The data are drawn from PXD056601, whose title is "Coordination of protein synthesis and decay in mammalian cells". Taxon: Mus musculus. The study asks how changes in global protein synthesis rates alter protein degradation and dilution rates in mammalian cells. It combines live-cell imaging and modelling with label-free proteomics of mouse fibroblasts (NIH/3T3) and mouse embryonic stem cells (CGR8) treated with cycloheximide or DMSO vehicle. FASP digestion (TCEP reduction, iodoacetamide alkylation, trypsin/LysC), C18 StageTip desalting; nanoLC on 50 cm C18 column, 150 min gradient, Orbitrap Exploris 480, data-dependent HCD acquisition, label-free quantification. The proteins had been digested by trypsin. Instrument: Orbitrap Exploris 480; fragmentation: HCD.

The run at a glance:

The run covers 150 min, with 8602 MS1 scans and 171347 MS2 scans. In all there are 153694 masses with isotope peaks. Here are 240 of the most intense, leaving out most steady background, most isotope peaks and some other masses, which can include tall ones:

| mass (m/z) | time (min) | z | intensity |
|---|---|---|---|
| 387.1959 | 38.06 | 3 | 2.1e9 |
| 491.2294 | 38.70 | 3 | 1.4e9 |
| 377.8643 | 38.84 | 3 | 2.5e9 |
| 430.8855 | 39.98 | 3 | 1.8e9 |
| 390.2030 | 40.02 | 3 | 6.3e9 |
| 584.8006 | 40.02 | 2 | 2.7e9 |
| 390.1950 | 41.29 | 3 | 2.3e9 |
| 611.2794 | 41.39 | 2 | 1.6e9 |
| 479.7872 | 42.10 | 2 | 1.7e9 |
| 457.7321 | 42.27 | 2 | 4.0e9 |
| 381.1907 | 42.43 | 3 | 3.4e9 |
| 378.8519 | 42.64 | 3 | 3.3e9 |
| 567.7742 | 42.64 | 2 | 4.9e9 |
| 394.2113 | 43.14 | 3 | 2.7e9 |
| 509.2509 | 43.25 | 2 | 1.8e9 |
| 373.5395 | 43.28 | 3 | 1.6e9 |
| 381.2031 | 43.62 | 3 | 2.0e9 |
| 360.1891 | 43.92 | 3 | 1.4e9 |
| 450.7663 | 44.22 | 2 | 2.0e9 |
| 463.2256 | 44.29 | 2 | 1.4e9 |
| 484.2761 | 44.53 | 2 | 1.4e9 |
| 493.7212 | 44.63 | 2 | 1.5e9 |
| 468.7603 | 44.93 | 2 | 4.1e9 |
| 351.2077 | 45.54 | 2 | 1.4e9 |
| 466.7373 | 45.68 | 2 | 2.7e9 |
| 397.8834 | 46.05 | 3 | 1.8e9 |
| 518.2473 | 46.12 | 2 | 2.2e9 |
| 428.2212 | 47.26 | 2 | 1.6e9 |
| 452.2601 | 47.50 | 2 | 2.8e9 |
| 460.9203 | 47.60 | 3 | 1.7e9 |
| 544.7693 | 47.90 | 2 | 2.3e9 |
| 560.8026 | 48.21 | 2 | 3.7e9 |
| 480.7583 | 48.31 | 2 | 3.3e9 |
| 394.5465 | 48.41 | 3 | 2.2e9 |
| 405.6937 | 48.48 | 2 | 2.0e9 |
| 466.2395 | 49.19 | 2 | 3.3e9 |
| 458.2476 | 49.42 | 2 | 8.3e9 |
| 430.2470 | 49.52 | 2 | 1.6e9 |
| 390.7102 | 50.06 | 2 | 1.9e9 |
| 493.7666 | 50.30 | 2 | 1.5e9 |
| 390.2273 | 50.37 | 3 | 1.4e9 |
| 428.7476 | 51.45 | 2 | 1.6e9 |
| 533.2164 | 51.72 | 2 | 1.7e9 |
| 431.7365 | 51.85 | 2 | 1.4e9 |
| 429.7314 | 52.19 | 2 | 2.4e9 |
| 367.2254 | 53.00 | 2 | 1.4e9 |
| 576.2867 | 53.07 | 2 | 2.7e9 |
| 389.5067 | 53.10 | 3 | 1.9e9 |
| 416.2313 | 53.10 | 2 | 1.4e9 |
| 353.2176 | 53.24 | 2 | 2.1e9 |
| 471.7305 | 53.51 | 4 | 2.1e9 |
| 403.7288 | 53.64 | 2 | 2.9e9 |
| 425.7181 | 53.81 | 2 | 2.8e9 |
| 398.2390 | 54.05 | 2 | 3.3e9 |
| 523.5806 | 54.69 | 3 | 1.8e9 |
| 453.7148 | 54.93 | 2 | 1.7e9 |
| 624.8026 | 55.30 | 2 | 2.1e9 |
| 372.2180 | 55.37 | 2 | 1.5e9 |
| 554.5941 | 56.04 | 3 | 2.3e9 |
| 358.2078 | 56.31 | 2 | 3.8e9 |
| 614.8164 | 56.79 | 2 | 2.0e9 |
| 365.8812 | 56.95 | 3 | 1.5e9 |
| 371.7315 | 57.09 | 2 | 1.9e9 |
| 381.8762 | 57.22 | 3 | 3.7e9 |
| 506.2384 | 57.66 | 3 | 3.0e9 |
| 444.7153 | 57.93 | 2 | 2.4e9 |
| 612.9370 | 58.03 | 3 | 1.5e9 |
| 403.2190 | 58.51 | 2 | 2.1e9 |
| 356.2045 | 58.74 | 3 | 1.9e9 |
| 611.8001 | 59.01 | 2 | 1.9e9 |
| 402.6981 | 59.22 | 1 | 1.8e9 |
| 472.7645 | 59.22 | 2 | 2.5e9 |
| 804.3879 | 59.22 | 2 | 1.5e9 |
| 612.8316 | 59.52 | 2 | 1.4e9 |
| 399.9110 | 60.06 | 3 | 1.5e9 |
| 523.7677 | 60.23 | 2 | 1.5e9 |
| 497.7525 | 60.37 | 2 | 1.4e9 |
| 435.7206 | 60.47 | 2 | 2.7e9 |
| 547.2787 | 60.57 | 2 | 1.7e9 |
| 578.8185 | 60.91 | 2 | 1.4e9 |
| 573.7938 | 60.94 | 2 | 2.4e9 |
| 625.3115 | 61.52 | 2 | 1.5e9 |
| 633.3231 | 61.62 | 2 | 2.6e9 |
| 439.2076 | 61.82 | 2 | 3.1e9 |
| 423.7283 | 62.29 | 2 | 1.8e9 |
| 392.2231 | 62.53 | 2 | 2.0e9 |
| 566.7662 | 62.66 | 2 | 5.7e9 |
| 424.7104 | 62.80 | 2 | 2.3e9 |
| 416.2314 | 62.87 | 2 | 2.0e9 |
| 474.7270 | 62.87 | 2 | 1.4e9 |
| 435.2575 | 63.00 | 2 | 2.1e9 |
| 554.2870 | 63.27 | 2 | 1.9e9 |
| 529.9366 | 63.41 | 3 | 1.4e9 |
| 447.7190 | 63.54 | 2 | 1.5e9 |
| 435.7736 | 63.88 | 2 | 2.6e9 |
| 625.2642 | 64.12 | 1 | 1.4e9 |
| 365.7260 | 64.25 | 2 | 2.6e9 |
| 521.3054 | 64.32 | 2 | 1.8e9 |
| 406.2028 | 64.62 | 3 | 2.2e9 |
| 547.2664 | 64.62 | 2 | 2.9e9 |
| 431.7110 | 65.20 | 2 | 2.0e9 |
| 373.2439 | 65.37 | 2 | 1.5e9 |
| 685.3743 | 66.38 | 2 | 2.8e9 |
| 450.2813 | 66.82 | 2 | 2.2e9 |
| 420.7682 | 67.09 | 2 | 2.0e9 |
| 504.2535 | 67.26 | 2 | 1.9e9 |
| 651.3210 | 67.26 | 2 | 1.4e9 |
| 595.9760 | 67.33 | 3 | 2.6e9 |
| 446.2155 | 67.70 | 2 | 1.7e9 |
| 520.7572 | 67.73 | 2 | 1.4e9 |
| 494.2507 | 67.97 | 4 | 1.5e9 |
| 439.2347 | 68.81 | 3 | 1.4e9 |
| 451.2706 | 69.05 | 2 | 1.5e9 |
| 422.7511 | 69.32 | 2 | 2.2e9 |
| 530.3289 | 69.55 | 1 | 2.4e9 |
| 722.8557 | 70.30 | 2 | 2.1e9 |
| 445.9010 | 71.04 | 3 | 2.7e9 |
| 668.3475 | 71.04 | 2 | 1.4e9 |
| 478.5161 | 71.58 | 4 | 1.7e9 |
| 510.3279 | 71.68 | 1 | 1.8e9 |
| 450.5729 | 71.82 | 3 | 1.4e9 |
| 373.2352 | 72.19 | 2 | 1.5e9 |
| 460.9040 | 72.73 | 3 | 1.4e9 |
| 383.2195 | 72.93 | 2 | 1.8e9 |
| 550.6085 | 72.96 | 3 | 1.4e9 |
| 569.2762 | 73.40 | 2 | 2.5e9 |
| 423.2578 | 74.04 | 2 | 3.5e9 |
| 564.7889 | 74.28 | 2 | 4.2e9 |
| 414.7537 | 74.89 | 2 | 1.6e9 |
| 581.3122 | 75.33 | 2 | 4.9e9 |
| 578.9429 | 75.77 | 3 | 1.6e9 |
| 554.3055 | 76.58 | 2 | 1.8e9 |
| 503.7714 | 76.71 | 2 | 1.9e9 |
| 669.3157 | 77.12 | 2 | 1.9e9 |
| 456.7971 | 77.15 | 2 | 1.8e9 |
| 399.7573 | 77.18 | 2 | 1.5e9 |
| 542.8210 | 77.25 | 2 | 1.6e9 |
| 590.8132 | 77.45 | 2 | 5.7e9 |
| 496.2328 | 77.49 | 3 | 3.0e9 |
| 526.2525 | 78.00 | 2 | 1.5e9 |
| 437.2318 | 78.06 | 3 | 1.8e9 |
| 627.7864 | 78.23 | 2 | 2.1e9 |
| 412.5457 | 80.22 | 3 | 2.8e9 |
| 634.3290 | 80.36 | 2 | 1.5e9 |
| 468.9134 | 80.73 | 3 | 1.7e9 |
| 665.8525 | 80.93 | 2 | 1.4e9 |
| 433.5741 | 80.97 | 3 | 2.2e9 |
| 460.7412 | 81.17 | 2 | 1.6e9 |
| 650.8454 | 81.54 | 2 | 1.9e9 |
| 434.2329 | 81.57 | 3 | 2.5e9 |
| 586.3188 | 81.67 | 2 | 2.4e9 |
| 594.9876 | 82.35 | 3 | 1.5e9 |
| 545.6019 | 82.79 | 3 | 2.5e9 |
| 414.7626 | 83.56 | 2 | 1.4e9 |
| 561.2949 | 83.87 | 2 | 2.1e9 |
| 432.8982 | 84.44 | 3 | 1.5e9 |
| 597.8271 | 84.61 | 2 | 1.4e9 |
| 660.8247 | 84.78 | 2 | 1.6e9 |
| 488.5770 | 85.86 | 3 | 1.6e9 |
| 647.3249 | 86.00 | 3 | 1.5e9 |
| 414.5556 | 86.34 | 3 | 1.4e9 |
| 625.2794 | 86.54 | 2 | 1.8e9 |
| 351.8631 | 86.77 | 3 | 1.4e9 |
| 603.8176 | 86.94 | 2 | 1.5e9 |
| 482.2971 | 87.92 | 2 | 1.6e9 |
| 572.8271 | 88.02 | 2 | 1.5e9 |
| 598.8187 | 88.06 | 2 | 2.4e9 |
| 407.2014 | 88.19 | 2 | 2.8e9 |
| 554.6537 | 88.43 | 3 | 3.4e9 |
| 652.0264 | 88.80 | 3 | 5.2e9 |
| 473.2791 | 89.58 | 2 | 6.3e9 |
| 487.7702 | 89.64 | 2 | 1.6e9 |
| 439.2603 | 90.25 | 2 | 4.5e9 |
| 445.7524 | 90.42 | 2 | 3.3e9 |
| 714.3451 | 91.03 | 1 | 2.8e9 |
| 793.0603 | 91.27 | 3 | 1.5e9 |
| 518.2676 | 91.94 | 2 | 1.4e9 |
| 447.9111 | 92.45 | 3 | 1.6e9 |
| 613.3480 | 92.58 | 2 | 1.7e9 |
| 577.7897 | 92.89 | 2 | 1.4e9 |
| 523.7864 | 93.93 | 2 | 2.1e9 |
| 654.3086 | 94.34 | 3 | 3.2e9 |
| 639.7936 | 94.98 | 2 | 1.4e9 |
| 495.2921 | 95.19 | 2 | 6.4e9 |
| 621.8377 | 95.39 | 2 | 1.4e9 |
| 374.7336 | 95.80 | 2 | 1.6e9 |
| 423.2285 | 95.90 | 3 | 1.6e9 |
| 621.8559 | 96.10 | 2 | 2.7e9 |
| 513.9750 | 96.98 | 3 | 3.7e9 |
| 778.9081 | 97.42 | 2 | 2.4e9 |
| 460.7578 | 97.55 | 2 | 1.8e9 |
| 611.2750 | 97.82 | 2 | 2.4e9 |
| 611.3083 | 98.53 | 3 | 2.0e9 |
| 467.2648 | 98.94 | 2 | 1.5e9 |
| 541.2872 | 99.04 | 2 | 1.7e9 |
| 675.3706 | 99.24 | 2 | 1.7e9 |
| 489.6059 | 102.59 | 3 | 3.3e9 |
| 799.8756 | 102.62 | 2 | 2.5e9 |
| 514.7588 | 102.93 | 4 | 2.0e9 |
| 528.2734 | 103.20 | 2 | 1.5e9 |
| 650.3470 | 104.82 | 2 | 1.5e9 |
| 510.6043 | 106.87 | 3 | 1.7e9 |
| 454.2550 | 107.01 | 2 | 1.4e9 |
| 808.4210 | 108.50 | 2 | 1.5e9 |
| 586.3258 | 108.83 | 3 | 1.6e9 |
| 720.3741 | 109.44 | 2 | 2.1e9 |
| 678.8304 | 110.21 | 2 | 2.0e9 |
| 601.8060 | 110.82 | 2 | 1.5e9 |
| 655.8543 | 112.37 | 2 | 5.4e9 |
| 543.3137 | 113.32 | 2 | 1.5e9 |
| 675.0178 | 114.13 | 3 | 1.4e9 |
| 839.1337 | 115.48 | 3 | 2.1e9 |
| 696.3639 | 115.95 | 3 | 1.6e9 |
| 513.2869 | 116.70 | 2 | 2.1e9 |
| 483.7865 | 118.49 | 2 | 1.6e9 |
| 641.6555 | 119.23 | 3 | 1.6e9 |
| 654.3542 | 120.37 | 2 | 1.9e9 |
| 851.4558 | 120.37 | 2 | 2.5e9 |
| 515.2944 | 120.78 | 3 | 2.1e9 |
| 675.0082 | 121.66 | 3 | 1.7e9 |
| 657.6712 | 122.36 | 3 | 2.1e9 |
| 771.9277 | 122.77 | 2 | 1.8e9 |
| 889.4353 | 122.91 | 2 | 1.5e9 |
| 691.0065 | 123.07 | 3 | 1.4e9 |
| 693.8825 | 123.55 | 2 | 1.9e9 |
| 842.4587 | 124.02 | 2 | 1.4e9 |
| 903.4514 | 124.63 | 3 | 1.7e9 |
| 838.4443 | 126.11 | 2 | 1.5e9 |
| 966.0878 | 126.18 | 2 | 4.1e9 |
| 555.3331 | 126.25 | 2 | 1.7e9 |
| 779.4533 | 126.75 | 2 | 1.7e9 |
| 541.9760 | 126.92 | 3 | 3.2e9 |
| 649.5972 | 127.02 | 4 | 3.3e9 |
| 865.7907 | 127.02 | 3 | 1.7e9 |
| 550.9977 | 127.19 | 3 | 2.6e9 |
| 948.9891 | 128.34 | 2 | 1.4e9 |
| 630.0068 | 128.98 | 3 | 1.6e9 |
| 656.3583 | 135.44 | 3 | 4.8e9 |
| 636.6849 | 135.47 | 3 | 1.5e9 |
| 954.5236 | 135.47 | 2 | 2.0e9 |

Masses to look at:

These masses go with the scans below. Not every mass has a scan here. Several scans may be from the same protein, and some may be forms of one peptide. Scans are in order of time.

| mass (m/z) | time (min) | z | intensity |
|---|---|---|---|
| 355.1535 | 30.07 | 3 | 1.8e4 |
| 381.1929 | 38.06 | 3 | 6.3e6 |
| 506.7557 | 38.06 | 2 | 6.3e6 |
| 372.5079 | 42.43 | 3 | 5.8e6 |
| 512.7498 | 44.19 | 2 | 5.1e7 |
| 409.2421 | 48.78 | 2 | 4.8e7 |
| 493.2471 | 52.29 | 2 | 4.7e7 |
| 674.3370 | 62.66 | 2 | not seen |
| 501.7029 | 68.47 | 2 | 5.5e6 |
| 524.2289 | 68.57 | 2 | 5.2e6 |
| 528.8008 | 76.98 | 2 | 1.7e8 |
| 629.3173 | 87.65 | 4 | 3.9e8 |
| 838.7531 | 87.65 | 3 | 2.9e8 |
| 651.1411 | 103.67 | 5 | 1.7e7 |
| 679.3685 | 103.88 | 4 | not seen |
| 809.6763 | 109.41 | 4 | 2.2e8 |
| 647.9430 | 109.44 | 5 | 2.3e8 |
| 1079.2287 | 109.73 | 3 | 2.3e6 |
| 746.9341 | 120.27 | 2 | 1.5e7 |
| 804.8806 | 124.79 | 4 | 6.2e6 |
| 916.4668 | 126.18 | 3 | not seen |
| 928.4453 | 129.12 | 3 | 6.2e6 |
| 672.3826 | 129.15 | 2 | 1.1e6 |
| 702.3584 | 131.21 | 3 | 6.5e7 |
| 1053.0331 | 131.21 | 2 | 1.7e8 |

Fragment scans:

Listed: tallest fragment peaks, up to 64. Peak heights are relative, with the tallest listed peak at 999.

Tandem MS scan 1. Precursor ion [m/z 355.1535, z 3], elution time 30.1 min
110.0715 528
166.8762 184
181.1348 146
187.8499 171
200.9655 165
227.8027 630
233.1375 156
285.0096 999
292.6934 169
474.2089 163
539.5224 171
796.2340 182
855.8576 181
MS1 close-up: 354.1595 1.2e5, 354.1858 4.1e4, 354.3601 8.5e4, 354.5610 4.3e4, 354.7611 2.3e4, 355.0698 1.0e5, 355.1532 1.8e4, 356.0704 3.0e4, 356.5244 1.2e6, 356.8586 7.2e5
Top hit: GMDLGM(+15.99)MHR
P(correct): 0.25
Other possibilities: GMDLGMM(+15.99)HR [0.25]; GM(+15.99)DLGMMHR [0.10]; anything else [0.40]
From: Translation initiation factor IF-3, mitochondrial (Mtif3, Q9CZD5), if the peptide is right
Matched peaks under the best match: 110.0715 = imm. H, 474.2089 = b5

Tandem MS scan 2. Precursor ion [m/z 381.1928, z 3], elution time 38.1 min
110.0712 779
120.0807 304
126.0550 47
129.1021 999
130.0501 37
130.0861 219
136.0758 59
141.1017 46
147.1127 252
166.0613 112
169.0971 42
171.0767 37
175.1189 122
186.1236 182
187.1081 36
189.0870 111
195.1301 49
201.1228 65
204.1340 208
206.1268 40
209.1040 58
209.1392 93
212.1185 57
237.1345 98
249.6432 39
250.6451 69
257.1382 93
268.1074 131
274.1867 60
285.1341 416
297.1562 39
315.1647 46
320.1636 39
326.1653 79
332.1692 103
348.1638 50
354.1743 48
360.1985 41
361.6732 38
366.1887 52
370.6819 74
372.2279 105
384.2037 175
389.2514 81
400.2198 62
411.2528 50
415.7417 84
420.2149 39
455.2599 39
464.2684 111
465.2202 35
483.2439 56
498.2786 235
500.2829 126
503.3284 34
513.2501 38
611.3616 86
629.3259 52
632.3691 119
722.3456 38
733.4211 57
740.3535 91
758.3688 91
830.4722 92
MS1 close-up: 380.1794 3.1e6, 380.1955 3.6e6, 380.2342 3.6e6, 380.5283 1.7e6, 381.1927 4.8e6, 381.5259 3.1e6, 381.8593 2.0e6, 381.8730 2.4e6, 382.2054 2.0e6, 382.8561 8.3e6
Top hit: FHVEEE(-18.01)GKGK
P(correct): 0.85
Other possibilities: anything else [0.15]
From: Phosphoglycerate kinase 1 (Pgk1, P09411) (or a close relative)
Matched peaks: 129.1021 = y1-H2O, 110.0712 = imm. H, 285.1341 = b2, 120.0807 = imm. F, 147.1127 = y1, 130.0861 = y1-NH3, 204.1340 = y2, 186.1236 = y2-H2O, 384.2037 = b3, 500.2829 = y5, 372.2279 = y4-NH3, 332.1692 = y9³⁺, 237.1345 = internal-HV, 257.1382 = a2, 209.1392 = internal-HV-CO, 740.3535 = y7-H2O, 758.3688 = y7, 389.2514 = y4, 370.6819 = y7-H2O²⁺, 250.6451 = y5²⁺, 366.1887 = b3-H2O, 629.3259 = y6, 195.1301 = y4²⁺, 354.1743 = internal-E(-18.01)GKG, 315.1647 = y6²⁺, 297.1562 = internal-E(-18.01)GK, 420.2149 = y8-H2O²⁺, 513.2501 = b4, 187.1081 = y2-NH3

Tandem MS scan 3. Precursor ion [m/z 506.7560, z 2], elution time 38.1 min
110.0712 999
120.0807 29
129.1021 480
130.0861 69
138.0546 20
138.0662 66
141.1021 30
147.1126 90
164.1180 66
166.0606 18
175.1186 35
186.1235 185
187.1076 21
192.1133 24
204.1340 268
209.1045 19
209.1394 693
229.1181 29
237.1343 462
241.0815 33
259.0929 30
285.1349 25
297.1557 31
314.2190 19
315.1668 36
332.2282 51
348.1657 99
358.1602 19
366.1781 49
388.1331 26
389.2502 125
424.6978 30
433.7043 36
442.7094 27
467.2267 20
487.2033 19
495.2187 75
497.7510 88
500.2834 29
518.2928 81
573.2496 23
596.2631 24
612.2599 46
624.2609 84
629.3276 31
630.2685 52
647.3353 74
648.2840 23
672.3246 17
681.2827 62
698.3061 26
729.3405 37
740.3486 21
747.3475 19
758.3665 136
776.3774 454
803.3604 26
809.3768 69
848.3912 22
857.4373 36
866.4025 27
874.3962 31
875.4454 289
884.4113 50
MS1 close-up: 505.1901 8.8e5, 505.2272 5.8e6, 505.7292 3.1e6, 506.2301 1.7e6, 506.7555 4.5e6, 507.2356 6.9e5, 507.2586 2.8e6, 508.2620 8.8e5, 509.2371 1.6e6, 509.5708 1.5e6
Against scan 2, this peptide measures about 129.06 Da lighter. The two peak together, so the shorter may have broken off the longer in the ion source. Recurring here: that scan's y1, y2 and y4.
Top hit: HVEEEGKGK
P(correct): 0.99
From: Phosphoglycerate kinase 1 (Pgk1, P09411) (or a close relative)
Matched peaks: 110.0712 = imm. H, 209.1394 = a2, 129.1021 = y1-H2O, 237.1343 = b2, 776.3774 = y7, 875.4454 = y8, 204.1340 = y2, 186.1235 = y2-H2O, 758.3665 = y7-H2O, 389.2502 = y4, 348.1657 = b3-H2O, 147.1126 = y1, 497.7510 = precursor-H2O²⁺, 624.2609 = b5, 518.2928 = y5, 495.2187 = b4, 647.3353 = y6, 809.3768 = b7, 130.0861 = y1-NH3, 681.2827 = b6, 332.2282 = y3, 366.1781 = b3, 857.4373 = y8-H2O, 433.7043 = b8²⁺, 315.1668 = y6-H2O²⁺, 241.0815 = internal-EE-H2O, 629.3276 = y6-H2O, 424.6978 = b8-H2O²⁺, 259.0929 = internal-EE, 500.2834 = y5-H2O, 229.1181 = internal-VE, 866.4025 = b8, 388.1331 = internal-EEE, 596.2631 = a5, 848.3912 = b8-H2O, 187.1076 = y2-NH3, 467.2267 = a4, 314.2190 = y3-H2O, 487.2033 = internal-VEEE, 358.1602 = internal-VEE

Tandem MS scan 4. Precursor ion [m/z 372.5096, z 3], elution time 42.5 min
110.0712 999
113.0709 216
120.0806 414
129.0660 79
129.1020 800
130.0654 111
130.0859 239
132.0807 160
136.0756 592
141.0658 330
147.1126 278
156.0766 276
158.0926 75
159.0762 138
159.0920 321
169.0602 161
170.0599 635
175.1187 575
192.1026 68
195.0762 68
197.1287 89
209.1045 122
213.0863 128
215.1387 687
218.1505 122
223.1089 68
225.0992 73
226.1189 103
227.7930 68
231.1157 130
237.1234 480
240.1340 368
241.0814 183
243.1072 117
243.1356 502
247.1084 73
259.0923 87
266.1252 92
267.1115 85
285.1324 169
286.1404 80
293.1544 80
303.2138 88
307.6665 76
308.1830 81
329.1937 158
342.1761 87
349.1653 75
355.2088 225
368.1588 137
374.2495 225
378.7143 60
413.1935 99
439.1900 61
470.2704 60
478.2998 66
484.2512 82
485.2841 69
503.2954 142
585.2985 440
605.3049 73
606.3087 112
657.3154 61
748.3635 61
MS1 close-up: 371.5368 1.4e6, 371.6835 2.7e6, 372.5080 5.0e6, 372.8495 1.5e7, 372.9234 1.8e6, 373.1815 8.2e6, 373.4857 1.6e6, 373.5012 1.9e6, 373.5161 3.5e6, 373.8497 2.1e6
Top hit: WNTEDKVSH
P(correct): 0.75
Other possibilities: anything else [0.25]
From: Phosphoglycerate kinase 1 (Pgk1, P09411), if the peptide is right
Matched peaks: 110.0712 = imm. H, 585.2985 = y5, 159.0920 = imm. W, 156.0766 = y1, 243.1072 = y2, 342.1761 = y3, 293.1544 = y5²⁺, 225.0992 = y2-H2O, 470.2704 = y4

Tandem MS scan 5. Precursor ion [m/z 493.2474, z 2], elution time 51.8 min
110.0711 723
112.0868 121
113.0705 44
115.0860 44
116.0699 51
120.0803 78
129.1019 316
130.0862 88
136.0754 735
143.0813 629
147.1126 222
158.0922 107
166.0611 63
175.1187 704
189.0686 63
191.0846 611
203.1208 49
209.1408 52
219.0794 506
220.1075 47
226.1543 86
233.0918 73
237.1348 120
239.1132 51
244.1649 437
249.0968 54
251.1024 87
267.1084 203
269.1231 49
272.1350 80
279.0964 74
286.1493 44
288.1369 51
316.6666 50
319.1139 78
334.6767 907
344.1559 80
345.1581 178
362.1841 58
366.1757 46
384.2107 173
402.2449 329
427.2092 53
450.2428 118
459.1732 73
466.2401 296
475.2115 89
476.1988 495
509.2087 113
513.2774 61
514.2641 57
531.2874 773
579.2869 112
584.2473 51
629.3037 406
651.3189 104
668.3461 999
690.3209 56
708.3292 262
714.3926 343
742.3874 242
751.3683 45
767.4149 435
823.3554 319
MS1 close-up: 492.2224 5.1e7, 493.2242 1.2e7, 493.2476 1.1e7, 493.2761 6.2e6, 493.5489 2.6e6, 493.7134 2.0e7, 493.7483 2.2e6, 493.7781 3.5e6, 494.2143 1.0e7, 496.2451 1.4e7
Top hit: SMVHELNR
P(correct): 0.99
From: Protein transport protein Sec61 subunit alpha isoform 1 (Sec61a1, P61620) (or a close relative)
Matched peaks: 668.3461 = y5, 334.6767 = y5²⁺, 531.2874 = y4, 110.0711 = imm. H, 175.1187 = y1, 191.0846 = a2, 219.0794 = b2, 767.4149 = y6, 402.2449 = y3, 267.1084 = internal-HE, 384.2107 = y6²⁺, 112.0868 = imm. R-NH3, 237.1348 = internal-VH, 158.0922 = y1-NH3, 651.3189 = y5-NH3, 272.1350 = y2-NH3, 513.2774 = y4-H2O, 514.2641 = y4-NH3, 249.0968 = internal-HE-H2O, 209.1408 = internal-VH-CO, 239.1132 = internal-HE-CO, 584.2473 = b5, 366.1757 = internal-VHE

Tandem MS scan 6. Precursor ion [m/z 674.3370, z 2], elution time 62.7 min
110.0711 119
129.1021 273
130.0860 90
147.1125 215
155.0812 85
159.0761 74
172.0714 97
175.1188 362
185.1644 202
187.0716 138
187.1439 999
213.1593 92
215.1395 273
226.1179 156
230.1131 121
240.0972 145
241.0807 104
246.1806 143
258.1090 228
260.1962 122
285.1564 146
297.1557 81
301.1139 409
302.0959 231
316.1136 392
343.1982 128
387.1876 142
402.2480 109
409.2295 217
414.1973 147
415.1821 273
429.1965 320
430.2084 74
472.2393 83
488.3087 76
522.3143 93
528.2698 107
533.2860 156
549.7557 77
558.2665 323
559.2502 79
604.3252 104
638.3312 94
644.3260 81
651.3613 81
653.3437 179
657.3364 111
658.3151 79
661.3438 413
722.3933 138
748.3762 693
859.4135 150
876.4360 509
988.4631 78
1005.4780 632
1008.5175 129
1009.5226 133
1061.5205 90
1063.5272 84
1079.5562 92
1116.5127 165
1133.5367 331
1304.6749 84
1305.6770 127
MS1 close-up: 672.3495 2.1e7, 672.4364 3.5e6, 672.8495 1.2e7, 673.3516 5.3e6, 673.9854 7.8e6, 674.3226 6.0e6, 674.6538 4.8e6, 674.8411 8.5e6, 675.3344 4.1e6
Top hit: TLQEQSGAMNIR
P(correct): 0.99
From: Vacuolar protein sorting-associated protein 52 homolog (Vps52, Q8C754)
Matched peaks: 187.1439 = a2, 748.3762 = y7, 1005.4780 = y9, 876.4360 = y8, 661.3438 = y6, 175.1188 = y1, 1133.5367 = y10, 558.2665 = y10-H2O²⁺, 215.1395 = b2, 258.1090 = internal-QE, 1116.5127 = y10-NH3, 533.2860 = y4, 859.4135 = y8-NH3, 240.0972 = internal-QE-H2O, 343.1982 = b3, 230.1131 = internal-QE-CO, 402.2480 = y3, 604.3252 = y5, 472.2393 = b4, 430.2084 = y8-NH3²⁺

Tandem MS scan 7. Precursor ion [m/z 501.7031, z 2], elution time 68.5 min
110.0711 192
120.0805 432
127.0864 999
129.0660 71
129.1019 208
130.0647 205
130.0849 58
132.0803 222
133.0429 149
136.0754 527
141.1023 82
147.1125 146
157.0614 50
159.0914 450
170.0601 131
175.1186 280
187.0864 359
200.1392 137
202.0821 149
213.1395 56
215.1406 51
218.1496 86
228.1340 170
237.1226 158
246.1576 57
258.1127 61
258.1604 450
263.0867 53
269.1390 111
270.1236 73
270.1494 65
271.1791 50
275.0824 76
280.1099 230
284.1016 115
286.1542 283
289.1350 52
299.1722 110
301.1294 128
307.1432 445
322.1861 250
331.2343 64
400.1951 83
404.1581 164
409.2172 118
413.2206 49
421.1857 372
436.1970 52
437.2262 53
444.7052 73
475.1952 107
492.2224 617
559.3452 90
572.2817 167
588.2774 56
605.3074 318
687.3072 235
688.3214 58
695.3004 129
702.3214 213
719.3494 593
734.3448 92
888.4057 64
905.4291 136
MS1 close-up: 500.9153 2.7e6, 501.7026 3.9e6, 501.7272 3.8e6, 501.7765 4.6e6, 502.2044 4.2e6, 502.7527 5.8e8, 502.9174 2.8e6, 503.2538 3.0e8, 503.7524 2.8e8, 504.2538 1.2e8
Top hit: C(+57.02)FEEDFR
P(correct): 0.90
From: Striatin-interacting protein 1 (Strip1, Q8C079) (or a close relative)
Matched peaks: 120.0805 = imm. F, 175.1186 = y1, 322.1861 = y2, 280.1099 = a2, 133.0429 = a1, 695.3004 = y5

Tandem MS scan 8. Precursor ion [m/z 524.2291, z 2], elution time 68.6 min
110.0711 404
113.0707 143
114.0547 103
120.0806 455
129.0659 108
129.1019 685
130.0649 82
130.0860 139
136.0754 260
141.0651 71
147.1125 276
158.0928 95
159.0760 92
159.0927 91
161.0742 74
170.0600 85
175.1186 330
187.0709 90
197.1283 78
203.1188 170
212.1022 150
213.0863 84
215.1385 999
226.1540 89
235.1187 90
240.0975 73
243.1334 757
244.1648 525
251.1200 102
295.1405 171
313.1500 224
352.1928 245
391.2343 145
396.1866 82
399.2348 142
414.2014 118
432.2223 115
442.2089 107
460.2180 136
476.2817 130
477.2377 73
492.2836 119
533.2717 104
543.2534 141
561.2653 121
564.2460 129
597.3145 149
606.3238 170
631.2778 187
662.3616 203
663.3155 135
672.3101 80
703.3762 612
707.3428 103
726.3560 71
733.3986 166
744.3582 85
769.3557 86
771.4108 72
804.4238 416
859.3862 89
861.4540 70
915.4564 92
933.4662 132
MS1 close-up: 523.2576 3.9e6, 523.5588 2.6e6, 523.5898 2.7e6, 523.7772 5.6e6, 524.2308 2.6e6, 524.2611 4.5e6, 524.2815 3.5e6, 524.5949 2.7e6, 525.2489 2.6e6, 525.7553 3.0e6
Top hit: GMDLGMMHR
P(correct): 0.90
From: Translation initiation factor IF-3, mitochondrial (Mtif3, Q9CZD5)
Matched peaks: 110.0711 = imm. H, 175.1186 = y1, 631.2778 = y5, 158.0928 = y1-NH3, 859.3862 = y7, 744.3582 = y6, 161.0742 = a2
Probable co-eluting peptide: LETPNTFPK/2 at m/z 523.78, with 147.1125 = y1, 243.1334 = b2, 244.1648 = y2, 391.2343 = y3, 492.2836 = y4, 606.3238 = y5, 703.3762 = y6, 804.4238 = y7, 933.4662 = y8

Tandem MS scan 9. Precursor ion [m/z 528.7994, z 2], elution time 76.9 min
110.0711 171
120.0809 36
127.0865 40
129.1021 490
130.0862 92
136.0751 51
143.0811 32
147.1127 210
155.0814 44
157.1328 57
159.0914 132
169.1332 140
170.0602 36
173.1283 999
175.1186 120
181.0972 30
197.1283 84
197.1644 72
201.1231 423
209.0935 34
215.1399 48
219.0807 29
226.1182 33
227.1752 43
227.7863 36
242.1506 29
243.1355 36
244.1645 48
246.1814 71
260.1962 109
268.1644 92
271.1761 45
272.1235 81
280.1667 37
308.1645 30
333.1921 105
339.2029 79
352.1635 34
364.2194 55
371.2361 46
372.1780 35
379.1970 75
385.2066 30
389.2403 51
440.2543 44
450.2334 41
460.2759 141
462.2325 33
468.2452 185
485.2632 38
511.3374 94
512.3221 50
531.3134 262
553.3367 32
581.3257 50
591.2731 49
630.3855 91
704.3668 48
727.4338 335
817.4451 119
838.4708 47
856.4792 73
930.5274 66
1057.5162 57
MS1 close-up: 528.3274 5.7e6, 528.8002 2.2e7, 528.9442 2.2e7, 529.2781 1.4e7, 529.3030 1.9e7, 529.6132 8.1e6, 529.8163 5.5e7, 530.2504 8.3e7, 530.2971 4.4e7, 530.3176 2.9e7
Top hit: SLEPVAAELK
P(correct): 0.99
From: Phosphoglycerate kinase 1 (Pgk1, P09411)
Matched peaks: 173.1283 = a2, 129.1021 = y1-H2O, 201.1231 = b2, 727.4338 = y7, 531.3134 = y5, 147.1127 = y1, 468.2452 = internal-PVAAE, 460.2759 = y4, 169.1332 = internal-PV-CO, 260.1962 = y2, 130.0862 = y1-NH3, 268.1644 = internal-PVA, 630.3855 = y6, 197.1283 = internal-PV, 272.1235 = internal-AAE, 339.2029 = internal-PVAA, 856.4792 = y8, 364.2194 = y7²⁺, 389.2403 = y3, 581.3257 = internal-PVAAEL, 215.1399 = internal-LE-CO, 838.4708 = y8-H2O, 243.1355 = internal-LE, 143.0811 = internal-AA, 385.2066 = internal-AAEL, 242.1506 = internal-VAA

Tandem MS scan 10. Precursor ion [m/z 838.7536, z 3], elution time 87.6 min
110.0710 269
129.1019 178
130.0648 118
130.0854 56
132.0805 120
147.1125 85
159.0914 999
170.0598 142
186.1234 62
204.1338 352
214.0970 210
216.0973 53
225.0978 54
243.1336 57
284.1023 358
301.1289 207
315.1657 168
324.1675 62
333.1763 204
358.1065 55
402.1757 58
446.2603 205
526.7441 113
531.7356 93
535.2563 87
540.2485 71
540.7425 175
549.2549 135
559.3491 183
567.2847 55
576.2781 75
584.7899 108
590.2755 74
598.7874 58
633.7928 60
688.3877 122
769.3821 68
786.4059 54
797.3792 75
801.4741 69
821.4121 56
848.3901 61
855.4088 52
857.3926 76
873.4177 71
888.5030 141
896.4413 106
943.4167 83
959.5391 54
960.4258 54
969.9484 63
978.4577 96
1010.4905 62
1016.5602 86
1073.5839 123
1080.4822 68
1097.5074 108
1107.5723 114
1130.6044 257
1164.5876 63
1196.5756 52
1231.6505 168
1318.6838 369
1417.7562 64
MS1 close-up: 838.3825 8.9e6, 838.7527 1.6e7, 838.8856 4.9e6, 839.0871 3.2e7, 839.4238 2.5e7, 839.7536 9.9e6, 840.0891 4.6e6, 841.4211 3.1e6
Top hit: WNTEDKVSHVSTGGGASLELLEGK
P(correct): 0.99
From: Phosphoglycerate kinase 1 (Pgk1, P09411)
Matched peaks: 159.0914 = imm. W, 1318.6838 = y14, 284.1023 = b2-NH3, 204.1338 = y2, 110.0710 = imm. H, 1130.6044 = y12, 301.1289 = b2, 446.2603 = y4, 333.1763 = y3, 559.3491 = y5, 129.1019 = y1-H2O, 540.7425 = b9-NH3²⁺, 1231.6505 = y13, 315.1657 = y3-H2O, 888.5030 = y8, 549.2549 = b9²⁺, 1073.5839 = y11, 688.3877 = y6, 1107.5723 = y22²⁺, 1097.5074 = b9, 978.4577 = b19²⁺, 1016.5602 = y10, 147.1125 = y1, 943.4167 = b8-NH3, 857.3926 = b17²⁺, 590.2755 = b10-NH3²⁺, 873.4177 = b7, 540.2485 = b9-H2O²⁺, 801.4741 = y7, 1080.4822 = b9-NH3, 1417.7562 = y15, 969.9484 = b19-NH3²⁺, 1164.5876 = y23²⁺, 324.1675 = internal-VSH, 186.1234 = y2-H2O, 848.3901 = b17-H2O²⁺, 633.7928 = b11-NH3²⁺, 598.7874 = b10²⁺, 402.1757 = b3, 243.1336 = internal-LE, 130.0854 = y1-NH3, 225.0978 = internal-SH, 959.5391 = y9, 216.0973 = internal-NT, 1196.5756 = b10

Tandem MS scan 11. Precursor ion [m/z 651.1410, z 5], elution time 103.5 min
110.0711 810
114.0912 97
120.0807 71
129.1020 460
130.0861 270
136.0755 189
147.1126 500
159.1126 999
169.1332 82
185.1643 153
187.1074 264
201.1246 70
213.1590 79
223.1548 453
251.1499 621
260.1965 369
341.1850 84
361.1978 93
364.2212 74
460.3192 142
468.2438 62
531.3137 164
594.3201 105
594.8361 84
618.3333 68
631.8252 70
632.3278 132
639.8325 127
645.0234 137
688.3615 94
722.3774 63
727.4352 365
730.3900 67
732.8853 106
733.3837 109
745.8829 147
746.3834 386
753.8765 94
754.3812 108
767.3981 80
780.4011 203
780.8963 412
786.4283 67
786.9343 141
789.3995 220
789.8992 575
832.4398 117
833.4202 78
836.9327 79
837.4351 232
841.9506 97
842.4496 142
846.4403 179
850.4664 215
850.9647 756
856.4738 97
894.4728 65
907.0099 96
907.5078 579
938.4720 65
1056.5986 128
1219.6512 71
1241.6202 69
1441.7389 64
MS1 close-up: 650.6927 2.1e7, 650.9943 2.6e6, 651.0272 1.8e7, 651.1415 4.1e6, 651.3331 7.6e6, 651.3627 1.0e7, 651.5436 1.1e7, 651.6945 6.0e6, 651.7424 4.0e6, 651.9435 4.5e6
Compared with scan 9, the neutral mass is about 2195.08 Da heavier. Shared peaks include that scan's y1, y2, y5, y7, y7²⁺ and y8.
Top hit: SVVLM(+15.99)SHLGRPDGVPMPDKYSLEPVAAELK
P(correct): 0.85
Other possibilities: anything else [0.15]
From: Phosphoglycerate kinase 1 (Pgk1, P09411)
Matched peaks: 159.1126 = a2, 110.0711 = imm. H, 147.1126 = y1, 129.1020 = y1-H2O, 260.1965 = y2, 727.4352 = y7, 130.0861 = y1-NH3, 187.1074 = b2, 837.4351 = y15-NH3²⁺, 136.0755 = imm. Y, 531.3137 = y5, 1056.5986 = y10, 733.3837 = b14²⁺ 13C, 732.8853 = b14²⁺, 856.4738 = y8, 341.1850 = internal-PDK, 836.9327 = y15-H2O²⁺, 364.2212 = y7²⁺, 1219.6512 = y11, 894.4728 = y16²⁺, 468.2438 = internal-PVAAE

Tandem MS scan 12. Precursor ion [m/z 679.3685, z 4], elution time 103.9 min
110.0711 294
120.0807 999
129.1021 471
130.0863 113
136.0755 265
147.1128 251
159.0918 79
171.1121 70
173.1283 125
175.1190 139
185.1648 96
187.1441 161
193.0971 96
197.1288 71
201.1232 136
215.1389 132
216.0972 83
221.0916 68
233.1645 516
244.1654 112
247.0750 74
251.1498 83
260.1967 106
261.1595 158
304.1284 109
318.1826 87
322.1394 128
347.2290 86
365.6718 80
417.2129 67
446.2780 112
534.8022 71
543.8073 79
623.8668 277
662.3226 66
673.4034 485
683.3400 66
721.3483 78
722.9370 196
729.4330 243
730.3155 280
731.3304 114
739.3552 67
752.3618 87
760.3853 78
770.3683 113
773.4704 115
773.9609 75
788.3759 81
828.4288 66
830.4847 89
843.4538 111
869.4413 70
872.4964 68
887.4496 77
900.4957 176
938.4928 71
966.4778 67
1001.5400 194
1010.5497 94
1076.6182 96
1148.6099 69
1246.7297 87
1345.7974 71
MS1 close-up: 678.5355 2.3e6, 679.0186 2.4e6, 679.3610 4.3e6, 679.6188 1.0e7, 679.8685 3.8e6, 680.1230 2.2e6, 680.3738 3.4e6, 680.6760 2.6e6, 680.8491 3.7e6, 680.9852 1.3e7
Top hit: FIGYTLGSDTNTVVGLPRPIHESIK
P(correct): 0.99
From: Striatin-interacting protein 1 (Strip1, Q8C079)
Matched peaks: 120.0807 = imm. F, 233.1645 = a2, 673.4034 = y12²⁺, 129.1021 = y1-H2O, 110.0711 = imm. H, 623.8668 = y11²⁺, 136.0755 = imm. Y, 147.1128 = y1, 722.9370 = y13²⁺, 1001.5400 = y19-H2O²⁺, 187.1441 = internal-TL-CO, 261.1595 = b2, 201.1232 = internal-TV, 215.1389 = internal-TL, 322.1394 = internal-GYT, 173.1283 = internal-TV-CO, 773.4704 = y14²⁺, 130.0863 = y1-NH3, 304.1284 = internal-GYT-H2O, 260.1967 = y2, 193.0971 = internal-GY-CO, 1076.6182 = y9, 1010.5497 = y19²⁺, 830.4847 = y15²⁺, 318.1826 = b3, 1246.7297 = y11, 347.2290 = y3, 251.1498 = internal-IH, 216.0972 = internal-TN, 197.1288 = internal-TL-H2O, 1345.7974 = y12, 171.1121 = internal-IG, 872.4964 = y16-NH3²⁺, 221.0916 = internal-GY

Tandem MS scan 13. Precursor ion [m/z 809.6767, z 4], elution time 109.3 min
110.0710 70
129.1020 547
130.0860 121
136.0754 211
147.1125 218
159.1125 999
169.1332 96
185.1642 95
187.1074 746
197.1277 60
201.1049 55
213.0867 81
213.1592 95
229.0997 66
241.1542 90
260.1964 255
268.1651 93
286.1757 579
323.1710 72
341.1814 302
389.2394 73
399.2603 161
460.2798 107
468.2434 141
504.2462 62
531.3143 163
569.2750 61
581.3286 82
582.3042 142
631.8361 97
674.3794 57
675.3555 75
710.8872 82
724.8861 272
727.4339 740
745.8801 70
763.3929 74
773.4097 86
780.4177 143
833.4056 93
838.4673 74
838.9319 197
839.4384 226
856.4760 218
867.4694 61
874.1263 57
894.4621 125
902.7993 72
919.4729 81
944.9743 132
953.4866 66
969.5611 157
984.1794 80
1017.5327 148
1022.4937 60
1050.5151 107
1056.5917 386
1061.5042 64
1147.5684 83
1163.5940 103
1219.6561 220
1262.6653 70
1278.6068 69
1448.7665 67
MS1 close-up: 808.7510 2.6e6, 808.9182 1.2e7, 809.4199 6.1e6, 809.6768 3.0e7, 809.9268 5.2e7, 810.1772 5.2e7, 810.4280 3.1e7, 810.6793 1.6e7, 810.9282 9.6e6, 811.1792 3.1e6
Compared with scan 11, the neutral mass is about 15.99 Da lighter. Recurring here: scan 11's y1, y2, y5, y7, y8, y10, y11 and y16²⁺. Moved by the same mass, divided by the ion's charge: scan 11's b14²⁺ to 724.8861.
Top hit: SVVLMSHLGRPDGVPMPDKYSLEPVAAELK
P(correct): 0.99
From: Phosphoglycerate kinase 1 (Pgk1, P09411)
Matched peaks: 159.1125 = a2, 187.1074 = b2, 727.4339 = y7, 286.1757 = b3, 129.1020 = y1-H2O, 1056.5917 = y10, 341.1814 = internal-PDK, 724.8861 = b14²⁺, 260.1964 = y2, 839.4384 = b16²⁺ 13C, 1219.6561 = y11, 147.1125 = y1, 856.4760 = y8, 136.0754 = imm. Y, 838.9319 = b16²⁺, 531.3143 = y5, 399.2603 = b4, 969.5611 = y9, 780.4177 = y14²⁺, 468.2434 = internal-PVAAE, 944.9743 = b18²⁺, 894.4621 = y16²⁺, 130.0860 = y1-NH3, 460.2798 = y4, 169.1332 = internal-VP-CO, 185.1642 = internal-VL-CO, 213.1592 = internal-VL, 268.1651 = b3-H2O, 773.4097 = b15²⁺, 581.3286 = internal-PVAAEL, 213.0867 = internal-PD, 984.1794 = y27³⁺, 675.3555 = b13²⁺, 838.4673 = y8-H2O, 389.2394 = y3, 902.7993 = y25³⁺, 110.0710 = imm. H, 1448.7665 = b14, 229.0997 = internal-PM, 504.2462 = internal-PDKY, 867.4694 = b8, 569.2750 = internal-PMPDK, 197.1277 = internal-VP, 674.3794 = y12²⁺, 201.1049 = internal-PM-CO

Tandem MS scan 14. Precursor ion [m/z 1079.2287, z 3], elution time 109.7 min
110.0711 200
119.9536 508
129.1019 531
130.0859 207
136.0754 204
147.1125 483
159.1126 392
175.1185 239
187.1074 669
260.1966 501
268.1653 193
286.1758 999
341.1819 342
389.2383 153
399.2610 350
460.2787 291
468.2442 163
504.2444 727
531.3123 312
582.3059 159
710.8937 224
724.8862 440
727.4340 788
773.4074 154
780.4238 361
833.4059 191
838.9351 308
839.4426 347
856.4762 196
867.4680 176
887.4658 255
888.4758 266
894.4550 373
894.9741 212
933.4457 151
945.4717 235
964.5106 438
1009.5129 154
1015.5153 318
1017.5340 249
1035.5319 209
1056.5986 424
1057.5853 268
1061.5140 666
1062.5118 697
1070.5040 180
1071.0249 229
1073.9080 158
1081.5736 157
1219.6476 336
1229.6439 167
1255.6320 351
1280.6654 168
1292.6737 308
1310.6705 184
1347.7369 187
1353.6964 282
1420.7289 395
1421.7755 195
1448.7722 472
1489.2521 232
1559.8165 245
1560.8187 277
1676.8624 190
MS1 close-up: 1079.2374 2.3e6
The same neutral mass as scan 13, in a different charge state and at about the same time. Recurring here: scan 13's y4, y5, y7, y8, y10, y11, y14²⁺ and y16²⁺.
Top hit: SVVLMSHLGRPDGVPMPDKYSLEPVAAELK
P(correct): 0.99
From: Phosphoglycerate kinase 1 (Pgk1, P09411)
Matched peaks: 286.1758 = b3, 727.4340 = y7, 504.2444 = internal-PDKY, 187.1074 = b2, 129.1019 = y1-H2O, 260.1966 = y2, 147.1125 = y1, 1448.7722 = b14, 724.8862 = b14²⁺, 1056.5986 = y10, 159.1126 = a2, 894.4550 = y16²⁺, 780.4238 = y14²⁺, 399.2610 = b4, 839.4426 = y8-NH3, 341.1819 = internal-PDK, 1219.6476 = y11, 531.3123 = y5, 838.9351 = b16²⁺, 1292.6737 = b12, 460.2787 = y4, 1353.6964 = y25²⁺, 1560.8187 = y14 13C, 887.4658 = b17²⁺, 1559.8165 = y14, 130.0859 = y1-NH3, 136.0754 = imm. Y, 110.0711 = imm. H, 856.4762 = y8, 268.1653 = b3-H2O, 1676.8624 = b16, 1347.7369 = y12, 867.4680 = b8, 468.2442 = internal-PVAAE, 773.4074 = b15²⁺, 389.2383 = y3

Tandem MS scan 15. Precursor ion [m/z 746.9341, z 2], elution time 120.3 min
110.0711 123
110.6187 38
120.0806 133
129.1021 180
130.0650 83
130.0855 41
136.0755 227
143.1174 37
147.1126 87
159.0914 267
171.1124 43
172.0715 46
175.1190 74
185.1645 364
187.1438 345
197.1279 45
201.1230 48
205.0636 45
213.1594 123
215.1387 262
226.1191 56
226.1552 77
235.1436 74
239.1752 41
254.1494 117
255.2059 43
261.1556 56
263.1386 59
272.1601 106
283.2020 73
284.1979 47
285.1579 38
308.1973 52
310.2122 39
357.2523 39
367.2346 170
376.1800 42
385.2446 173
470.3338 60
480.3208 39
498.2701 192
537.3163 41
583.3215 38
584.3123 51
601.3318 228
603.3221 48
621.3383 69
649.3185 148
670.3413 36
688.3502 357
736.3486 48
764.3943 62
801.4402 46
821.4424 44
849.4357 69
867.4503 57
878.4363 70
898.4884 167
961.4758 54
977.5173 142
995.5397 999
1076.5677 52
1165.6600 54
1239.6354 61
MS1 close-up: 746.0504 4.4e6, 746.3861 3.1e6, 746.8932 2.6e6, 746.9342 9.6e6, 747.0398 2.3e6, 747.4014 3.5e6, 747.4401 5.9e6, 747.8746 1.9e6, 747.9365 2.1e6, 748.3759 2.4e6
Top hit: TLLGLPPLPEDSIK
P(correct): 0.99
From: Striatin-interacting protein 1 (Strip1, Q8C079)
Matched peaks: 995.5397 = y9, 688.3502 = y6, 187.1438 = a2, 215.1387 = b2, 498.2701 = y9²⁺, 129.1021 = y1-H2O, 385.2446 = b4, 367.2346 = b4-H2O, 898.4884 = y8, 649.3185 = internal-PPLPED, 147.1126 = y1, 308.1973 = internal-LPP, 201.1230 = internal-SI, 284.1979 = internal-LLG, 801.4402 = y7, 197.1279 = b2-H2O, 171.1124 = internal-LG, 130.0855 = y1-NH3, 310.2122 = b3-H2O, 480.3208 = b5-H2O, 357.2523 = a4, 583.3215 = y11²⁺, 143.1174 = internal-LG-CO, 670.3413 = y6-H2O
Probable co-eluting peptide: LVEGILHAPDAGWGNLVYVVNYPKDNK/4 at m/z 746.14, with 213.1594 = b2, 261.1556 = y2, 376.1800 = y3, 601.3318 = y5, 764.3943 = y6, 878.4363 = y7, 1076.5677 = y9, 1239.6354 = y10

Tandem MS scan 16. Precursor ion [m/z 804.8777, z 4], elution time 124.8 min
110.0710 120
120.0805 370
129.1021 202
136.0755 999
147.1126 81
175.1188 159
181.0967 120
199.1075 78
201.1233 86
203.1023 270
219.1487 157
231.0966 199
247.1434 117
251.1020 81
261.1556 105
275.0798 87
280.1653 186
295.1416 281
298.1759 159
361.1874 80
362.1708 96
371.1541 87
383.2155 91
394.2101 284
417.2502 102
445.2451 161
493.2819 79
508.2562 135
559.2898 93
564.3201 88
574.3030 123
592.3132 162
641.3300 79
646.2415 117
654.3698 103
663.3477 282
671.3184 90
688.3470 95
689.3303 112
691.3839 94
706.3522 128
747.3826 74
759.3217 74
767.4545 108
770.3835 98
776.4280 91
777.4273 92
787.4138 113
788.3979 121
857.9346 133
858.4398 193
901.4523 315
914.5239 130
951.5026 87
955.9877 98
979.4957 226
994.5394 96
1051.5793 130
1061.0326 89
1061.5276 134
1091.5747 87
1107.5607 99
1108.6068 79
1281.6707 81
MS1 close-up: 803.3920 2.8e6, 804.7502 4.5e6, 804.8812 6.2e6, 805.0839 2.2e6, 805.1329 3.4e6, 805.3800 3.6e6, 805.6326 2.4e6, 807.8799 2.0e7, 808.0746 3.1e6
Top hit: C(+57.02)NLEEISSYYGVSGFQTTEHFLTAVAHR
P(correct): 0.99
From: Guanine nucleotide-binding protein-like 3-like protein (Gnl3l, Q6PGG6)
Matched peaks: 136.0755 = imm. Y, 120.0805 = imm. F, 901.4523 = y16²⁺, 394.2101 = y10³⁺, 203.1023 = internal-TT, 979.4957 = y18²⁺, 231.0966 = internal-TE, 858.4398 = y15²⁺ 13C, 175.1188 = y1, 1061.5276 = y19²⁺ 13C, 857.9346 = y15²⁺, 914.5239 = y8, 1051.5793 = y9, 110.0710 = imm. H, 646.2415 = b5, 767.4545 = y7, 654.3698 = y6, 383.2155 = y3, 1061.0326 = y19²⁺, 275.0798 = b2, 201.1233 = internal-IS, 251.1020 = internal-SY, 1281.6707 = y11, 641.3300 = y11²⁺, 747.3826 = y13-NH3²⁺, 759.3217 = b6

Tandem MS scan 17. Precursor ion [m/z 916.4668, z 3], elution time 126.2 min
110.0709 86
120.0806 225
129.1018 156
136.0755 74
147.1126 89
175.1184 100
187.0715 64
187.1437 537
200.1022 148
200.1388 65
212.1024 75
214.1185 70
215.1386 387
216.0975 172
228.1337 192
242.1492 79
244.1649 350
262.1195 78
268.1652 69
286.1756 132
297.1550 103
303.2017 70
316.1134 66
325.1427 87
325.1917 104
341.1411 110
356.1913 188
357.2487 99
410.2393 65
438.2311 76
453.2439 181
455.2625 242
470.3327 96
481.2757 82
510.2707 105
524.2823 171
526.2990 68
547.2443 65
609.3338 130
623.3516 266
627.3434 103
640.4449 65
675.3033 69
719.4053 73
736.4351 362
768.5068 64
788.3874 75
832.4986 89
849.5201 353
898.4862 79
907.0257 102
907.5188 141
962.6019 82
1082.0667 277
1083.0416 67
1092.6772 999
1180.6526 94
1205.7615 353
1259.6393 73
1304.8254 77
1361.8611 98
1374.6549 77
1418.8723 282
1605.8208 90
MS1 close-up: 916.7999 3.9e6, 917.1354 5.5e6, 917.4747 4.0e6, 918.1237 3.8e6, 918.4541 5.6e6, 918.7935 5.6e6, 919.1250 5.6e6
Top hit: no confident match

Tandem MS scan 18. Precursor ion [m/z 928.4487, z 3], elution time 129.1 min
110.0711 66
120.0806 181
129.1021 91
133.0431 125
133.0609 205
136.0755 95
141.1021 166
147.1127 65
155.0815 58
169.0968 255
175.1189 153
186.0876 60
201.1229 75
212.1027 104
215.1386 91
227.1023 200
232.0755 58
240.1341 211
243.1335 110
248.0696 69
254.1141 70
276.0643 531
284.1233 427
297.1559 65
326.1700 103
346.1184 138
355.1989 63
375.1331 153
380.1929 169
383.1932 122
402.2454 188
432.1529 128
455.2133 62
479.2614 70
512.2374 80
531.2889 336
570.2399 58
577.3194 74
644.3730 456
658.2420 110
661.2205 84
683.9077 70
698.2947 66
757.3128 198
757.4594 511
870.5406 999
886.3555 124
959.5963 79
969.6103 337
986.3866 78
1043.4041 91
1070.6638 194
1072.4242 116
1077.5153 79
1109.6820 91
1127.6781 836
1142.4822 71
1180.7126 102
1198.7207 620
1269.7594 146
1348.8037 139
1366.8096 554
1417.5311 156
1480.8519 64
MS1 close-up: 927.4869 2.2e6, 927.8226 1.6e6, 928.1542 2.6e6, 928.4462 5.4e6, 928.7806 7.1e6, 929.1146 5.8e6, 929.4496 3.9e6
Top hit: DC(+57.02)VGPEVEN(+0.98)AC(+57.02)ANPAAGTVILLENLR
P(correct): 0.95
From: Phosphoglycerate kinase 1 (Pgk1, P09411)
Matched peaks: 870.5406 = y7, 1127.6781 = y10, 1198.7207 = y11, 1366.8096 = y13, 276.0643 = b2, 757.4594 = y6, 644.3730 = y5, 284.1233 = internal-GPE, 969.6103 = y8, 531.2889 = y4, 169.0968 = internal-PA, 240.1341 = internal-PAA, 227.1023 = internal-PE, 757.3128 = b7, 1070.6638 = y9, 402.2454 = y3, 141.1021 = internal-PA-CO, 1417.5311 = b13, 375.1331 = b3, 175.1189 = y1, 1269.7594 = y12, 1348.8037 = y13-H2O, 346.1184 = internal-C(+57.02)AN, 432.1529 = b4, 133.0431 = imm. C(cam), 886.3555 = b8, 383.1932 = internal-VGPE, 1072.4242 = b10, 243.1335 = internal-LE, 658.2420 = b6, 212.1027 = internal-NP, 326.1700 = internal-PEV, 1180.7126 = y11-H2O, 1109.6820 = y10-H2O, 215.1386 = internal-LE-CO, 201.1229 = internal-TV, 683.9077 = y13²⁺, 248.0696 = a2, 297.1559 = internal-PAAG, 1480.8519 = y14, 455.2133 = internal-PEVE, 186.0876 = internal-AN, 570.2399 = internal-PEVEN(+0.98), 232.0755 = internal-AC(+57.02), 155.0815 = internal-GP

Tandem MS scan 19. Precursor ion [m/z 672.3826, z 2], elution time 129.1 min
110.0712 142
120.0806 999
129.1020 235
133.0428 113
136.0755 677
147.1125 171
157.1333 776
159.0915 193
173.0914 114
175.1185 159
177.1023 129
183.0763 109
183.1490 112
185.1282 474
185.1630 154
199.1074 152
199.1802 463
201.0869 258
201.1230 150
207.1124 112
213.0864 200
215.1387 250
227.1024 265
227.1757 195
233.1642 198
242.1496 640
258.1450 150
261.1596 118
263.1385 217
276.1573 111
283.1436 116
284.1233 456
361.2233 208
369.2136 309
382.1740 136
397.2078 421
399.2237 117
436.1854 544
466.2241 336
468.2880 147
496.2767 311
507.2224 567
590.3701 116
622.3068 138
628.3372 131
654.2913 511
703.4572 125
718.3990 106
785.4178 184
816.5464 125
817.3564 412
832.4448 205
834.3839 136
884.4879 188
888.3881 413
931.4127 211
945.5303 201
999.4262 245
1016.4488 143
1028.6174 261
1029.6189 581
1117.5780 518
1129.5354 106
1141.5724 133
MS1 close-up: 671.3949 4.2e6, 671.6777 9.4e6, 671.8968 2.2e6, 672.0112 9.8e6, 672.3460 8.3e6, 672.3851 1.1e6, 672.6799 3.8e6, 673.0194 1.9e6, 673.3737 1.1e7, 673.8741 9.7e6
Top hit: LLDGLEVTAREK
P(correct): 0.60
Other possibilities: anything else [0.40]
From: Striatin-interacting protein 1 (Strip1, Q8C079), if the peptide is right
Matched peaks: 1117.5780 = y10, 199.1802 = a2, 129.1020 = y1-H2O, 832.4448 = y7, 945.5303 = y8, 227.1757 = b2, 147.1125 = y1, 258.1450 = y2-H2O, 399.2237 = b4, 276.1573 = y2
Probable co-eluting peptide: ALGFPEGLVIQAYFAC(+57.02)EK/3 at m/z 671.68, with 185.1282 = b2, 242.1496 = b3, 436.1854 = y3, 507.2224 = y4, 654.2913 = y5, 785.4178 = b8, 817.3564 = y6, 884.4879 = b9, 888.3881 = y7, 1016.4488 = y8, 1129.5354 = y9

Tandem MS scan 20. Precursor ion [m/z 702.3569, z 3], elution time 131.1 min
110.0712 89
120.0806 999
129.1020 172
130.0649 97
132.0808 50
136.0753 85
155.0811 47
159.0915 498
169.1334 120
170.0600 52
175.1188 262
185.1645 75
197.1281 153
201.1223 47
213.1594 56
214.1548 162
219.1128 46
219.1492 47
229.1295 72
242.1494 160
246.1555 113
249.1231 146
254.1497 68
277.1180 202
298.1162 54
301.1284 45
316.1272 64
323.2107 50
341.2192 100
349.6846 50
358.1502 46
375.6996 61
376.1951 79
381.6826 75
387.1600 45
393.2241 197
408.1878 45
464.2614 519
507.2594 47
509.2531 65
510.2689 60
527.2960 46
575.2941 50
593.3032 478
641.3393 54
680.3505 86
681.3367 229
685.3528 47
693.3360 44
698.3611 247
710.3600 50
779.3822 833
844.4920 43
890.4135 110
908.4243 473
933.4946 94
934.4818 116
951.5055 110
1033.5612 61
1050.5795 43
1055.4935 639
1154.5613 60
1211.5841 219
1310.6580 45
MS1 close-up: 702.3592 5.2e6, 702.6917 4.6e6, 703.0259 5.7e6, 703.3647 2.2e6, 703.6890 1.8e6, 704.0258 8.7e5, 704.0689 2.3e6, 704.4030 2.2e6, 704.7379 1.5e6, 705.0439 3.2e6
Top hit: QIVWNGPVGVFEWEAFAR
P(correct): 0.99
From: Phosphoglycerate kinase 1 (Pgk1, P09411)
Matched peaks: 120.0806 = imm. F, 779.3822 = y6, 1055.4935 = y8, 464.2614 = y4, 159.0915 = imm. W, 593.3032 = y5, 908.4243 = y7, 175.1188 = y1, 698.3611 = b6, 681.3367 = b6-NH3, 1211.5841 = y10, 277.1180 = internal-FE, 393.2241 = y3, 214.1548 = a2, 242.1494 = b2, 197.1281 = internal-PV, 249.1231 = internal-FE-CO, 169.1334 = internal-PV-CO, 934.4818 = b9-NH3, 246.1555 = y2, 890.4135 = y7-H2O, 951.5055 = b9, 341.2192 = b3, 933.4946 = b9-H2O, 680.3505 = b6-H2O, 376.1951 = y3-NH3, 381.6826 = y6-NH3²⁺, 185.1645 = internal-IV-CO, 229.1295 = y2-NH3, 254.1497 = internal-GPV, 316.1272 = internal-EW, 510.2689 = b4-NH3, 1154.5613 = y9, 213.1594 = internal-IV, 298.1162 = internal-EW-H2O, 641.3393 = b5, 575.2941 = y5-H2O, 323.2107 = b3-H2O, 155.0811 = internal-GP, 527.2960 = b4, 358.1502 = internal-WNG, 219.1128 = internal-AF, 301.1284 = internal-WN, 1310.6580 = y11, 1050.5795 = b10

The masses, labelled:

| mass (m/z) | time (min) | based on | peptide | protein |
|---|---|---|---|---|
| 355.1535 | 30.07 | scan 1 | GMDLGM(+15.99)MHR (only a guess) | Mtif3, if the peptide is right |
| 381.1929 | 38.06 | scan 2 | FHVEEE(-18.01)GKGK | Pgk1 (or a close relative) |
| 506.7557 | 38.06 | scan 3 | HVEEEGKGK | Pgk1 (or a close relative) |
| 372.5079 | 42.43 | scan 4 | WNTEDKVSH (uncertain) | Pgk1, if the peptide is right |
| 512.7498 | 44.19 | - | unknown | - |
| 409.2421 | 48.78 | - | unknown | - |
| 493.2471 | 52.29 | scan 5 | SMVHELNR | Sec61a1 (or a close relative) |
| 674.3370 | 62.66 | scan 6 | TLQEQSGAMNIR | Vps52 |
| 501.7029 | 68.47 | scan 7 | C(+57.02)FEEDFR | Strip1 (or a close relative) |
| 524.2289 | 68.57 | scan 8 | GMDLGMMHR | Mtif3 |
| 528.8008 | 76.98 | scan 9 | SLEPVAAELK | Pgk1 |
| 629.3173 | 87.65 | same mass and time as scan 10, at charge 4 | WNTEDKVSHVSTGGGASLELLEGK | Pgk1 |
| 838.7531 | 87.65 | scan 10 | WNTEDKVSHVSTGGGASLELLEGK | Pgk1 |
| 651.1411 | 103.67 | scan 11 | SVVLM(+15.99)SHLGRPDGVPMPDKYSLEPVAAELK | Pgk1 |
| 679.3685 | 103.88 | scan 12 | FIGYTLGSDTNTVVGLPRPIHESIK | Strip1 |
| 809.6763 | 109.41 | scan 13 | SVVLMSHLGRPDGVPMPDKYSLEPVAAELK | Pgk1 |
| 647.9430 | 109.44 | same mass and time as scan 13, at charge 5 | SVVLMSHLGRPDGVPMPDKYSLEPVAAELK | Pgk1 |
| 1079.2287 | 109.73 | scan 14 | SVVLMSHLGRPDGVPMPDKYSLEPVAAELK | Pgk1 |
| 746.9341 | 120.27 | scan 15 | TLLGLPPLPEDSIK | Strip1 |
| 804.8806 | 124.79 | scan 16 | C(+57.02)NLEEISSYYGVSGFQTTEHFLTAVAHR | Gnl3l |
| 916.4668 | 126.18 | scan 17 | unknown | - |
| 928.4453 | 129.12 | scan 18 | DC(+57.02)VGPEVEN(+0.98)AC(+57.02)ANPAAGTVILLENLR | Pgk1 |
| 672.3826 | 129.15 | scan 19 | LLDGLEVTAREK (uncertain) | Strip1, if the peptide is right |
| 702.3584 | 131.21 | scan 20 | QIVWNGPVGVFEWEAFAR | Pgk1 |
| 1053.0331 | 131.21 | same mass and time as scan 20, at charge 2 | QIVWNGPVGVFEWEAFAR | Pgk1 |

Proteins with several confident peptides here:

- Scans 2, 3, 9, 10, 11, 13, 14, 18 and 20: 7 peptides of Phosphoglycerate kinase 1 (Pgk1, P09411). These scans cover residues 57-86, 98-133, 333-350 and 383-406 of its 417 residues. 2 of the peptides could also come from a close relative. Scan 4 may belong here too.
- Scans 7, 12 and 15: 3 peptides of Striatin-interacting protein 1 (Strip1, Q8C079). These scans cover residues 100-106, 313-326 and 444-468 of its 837 residues. 1 of the peptides could also come from a close relative. Scan 19 may belong here too.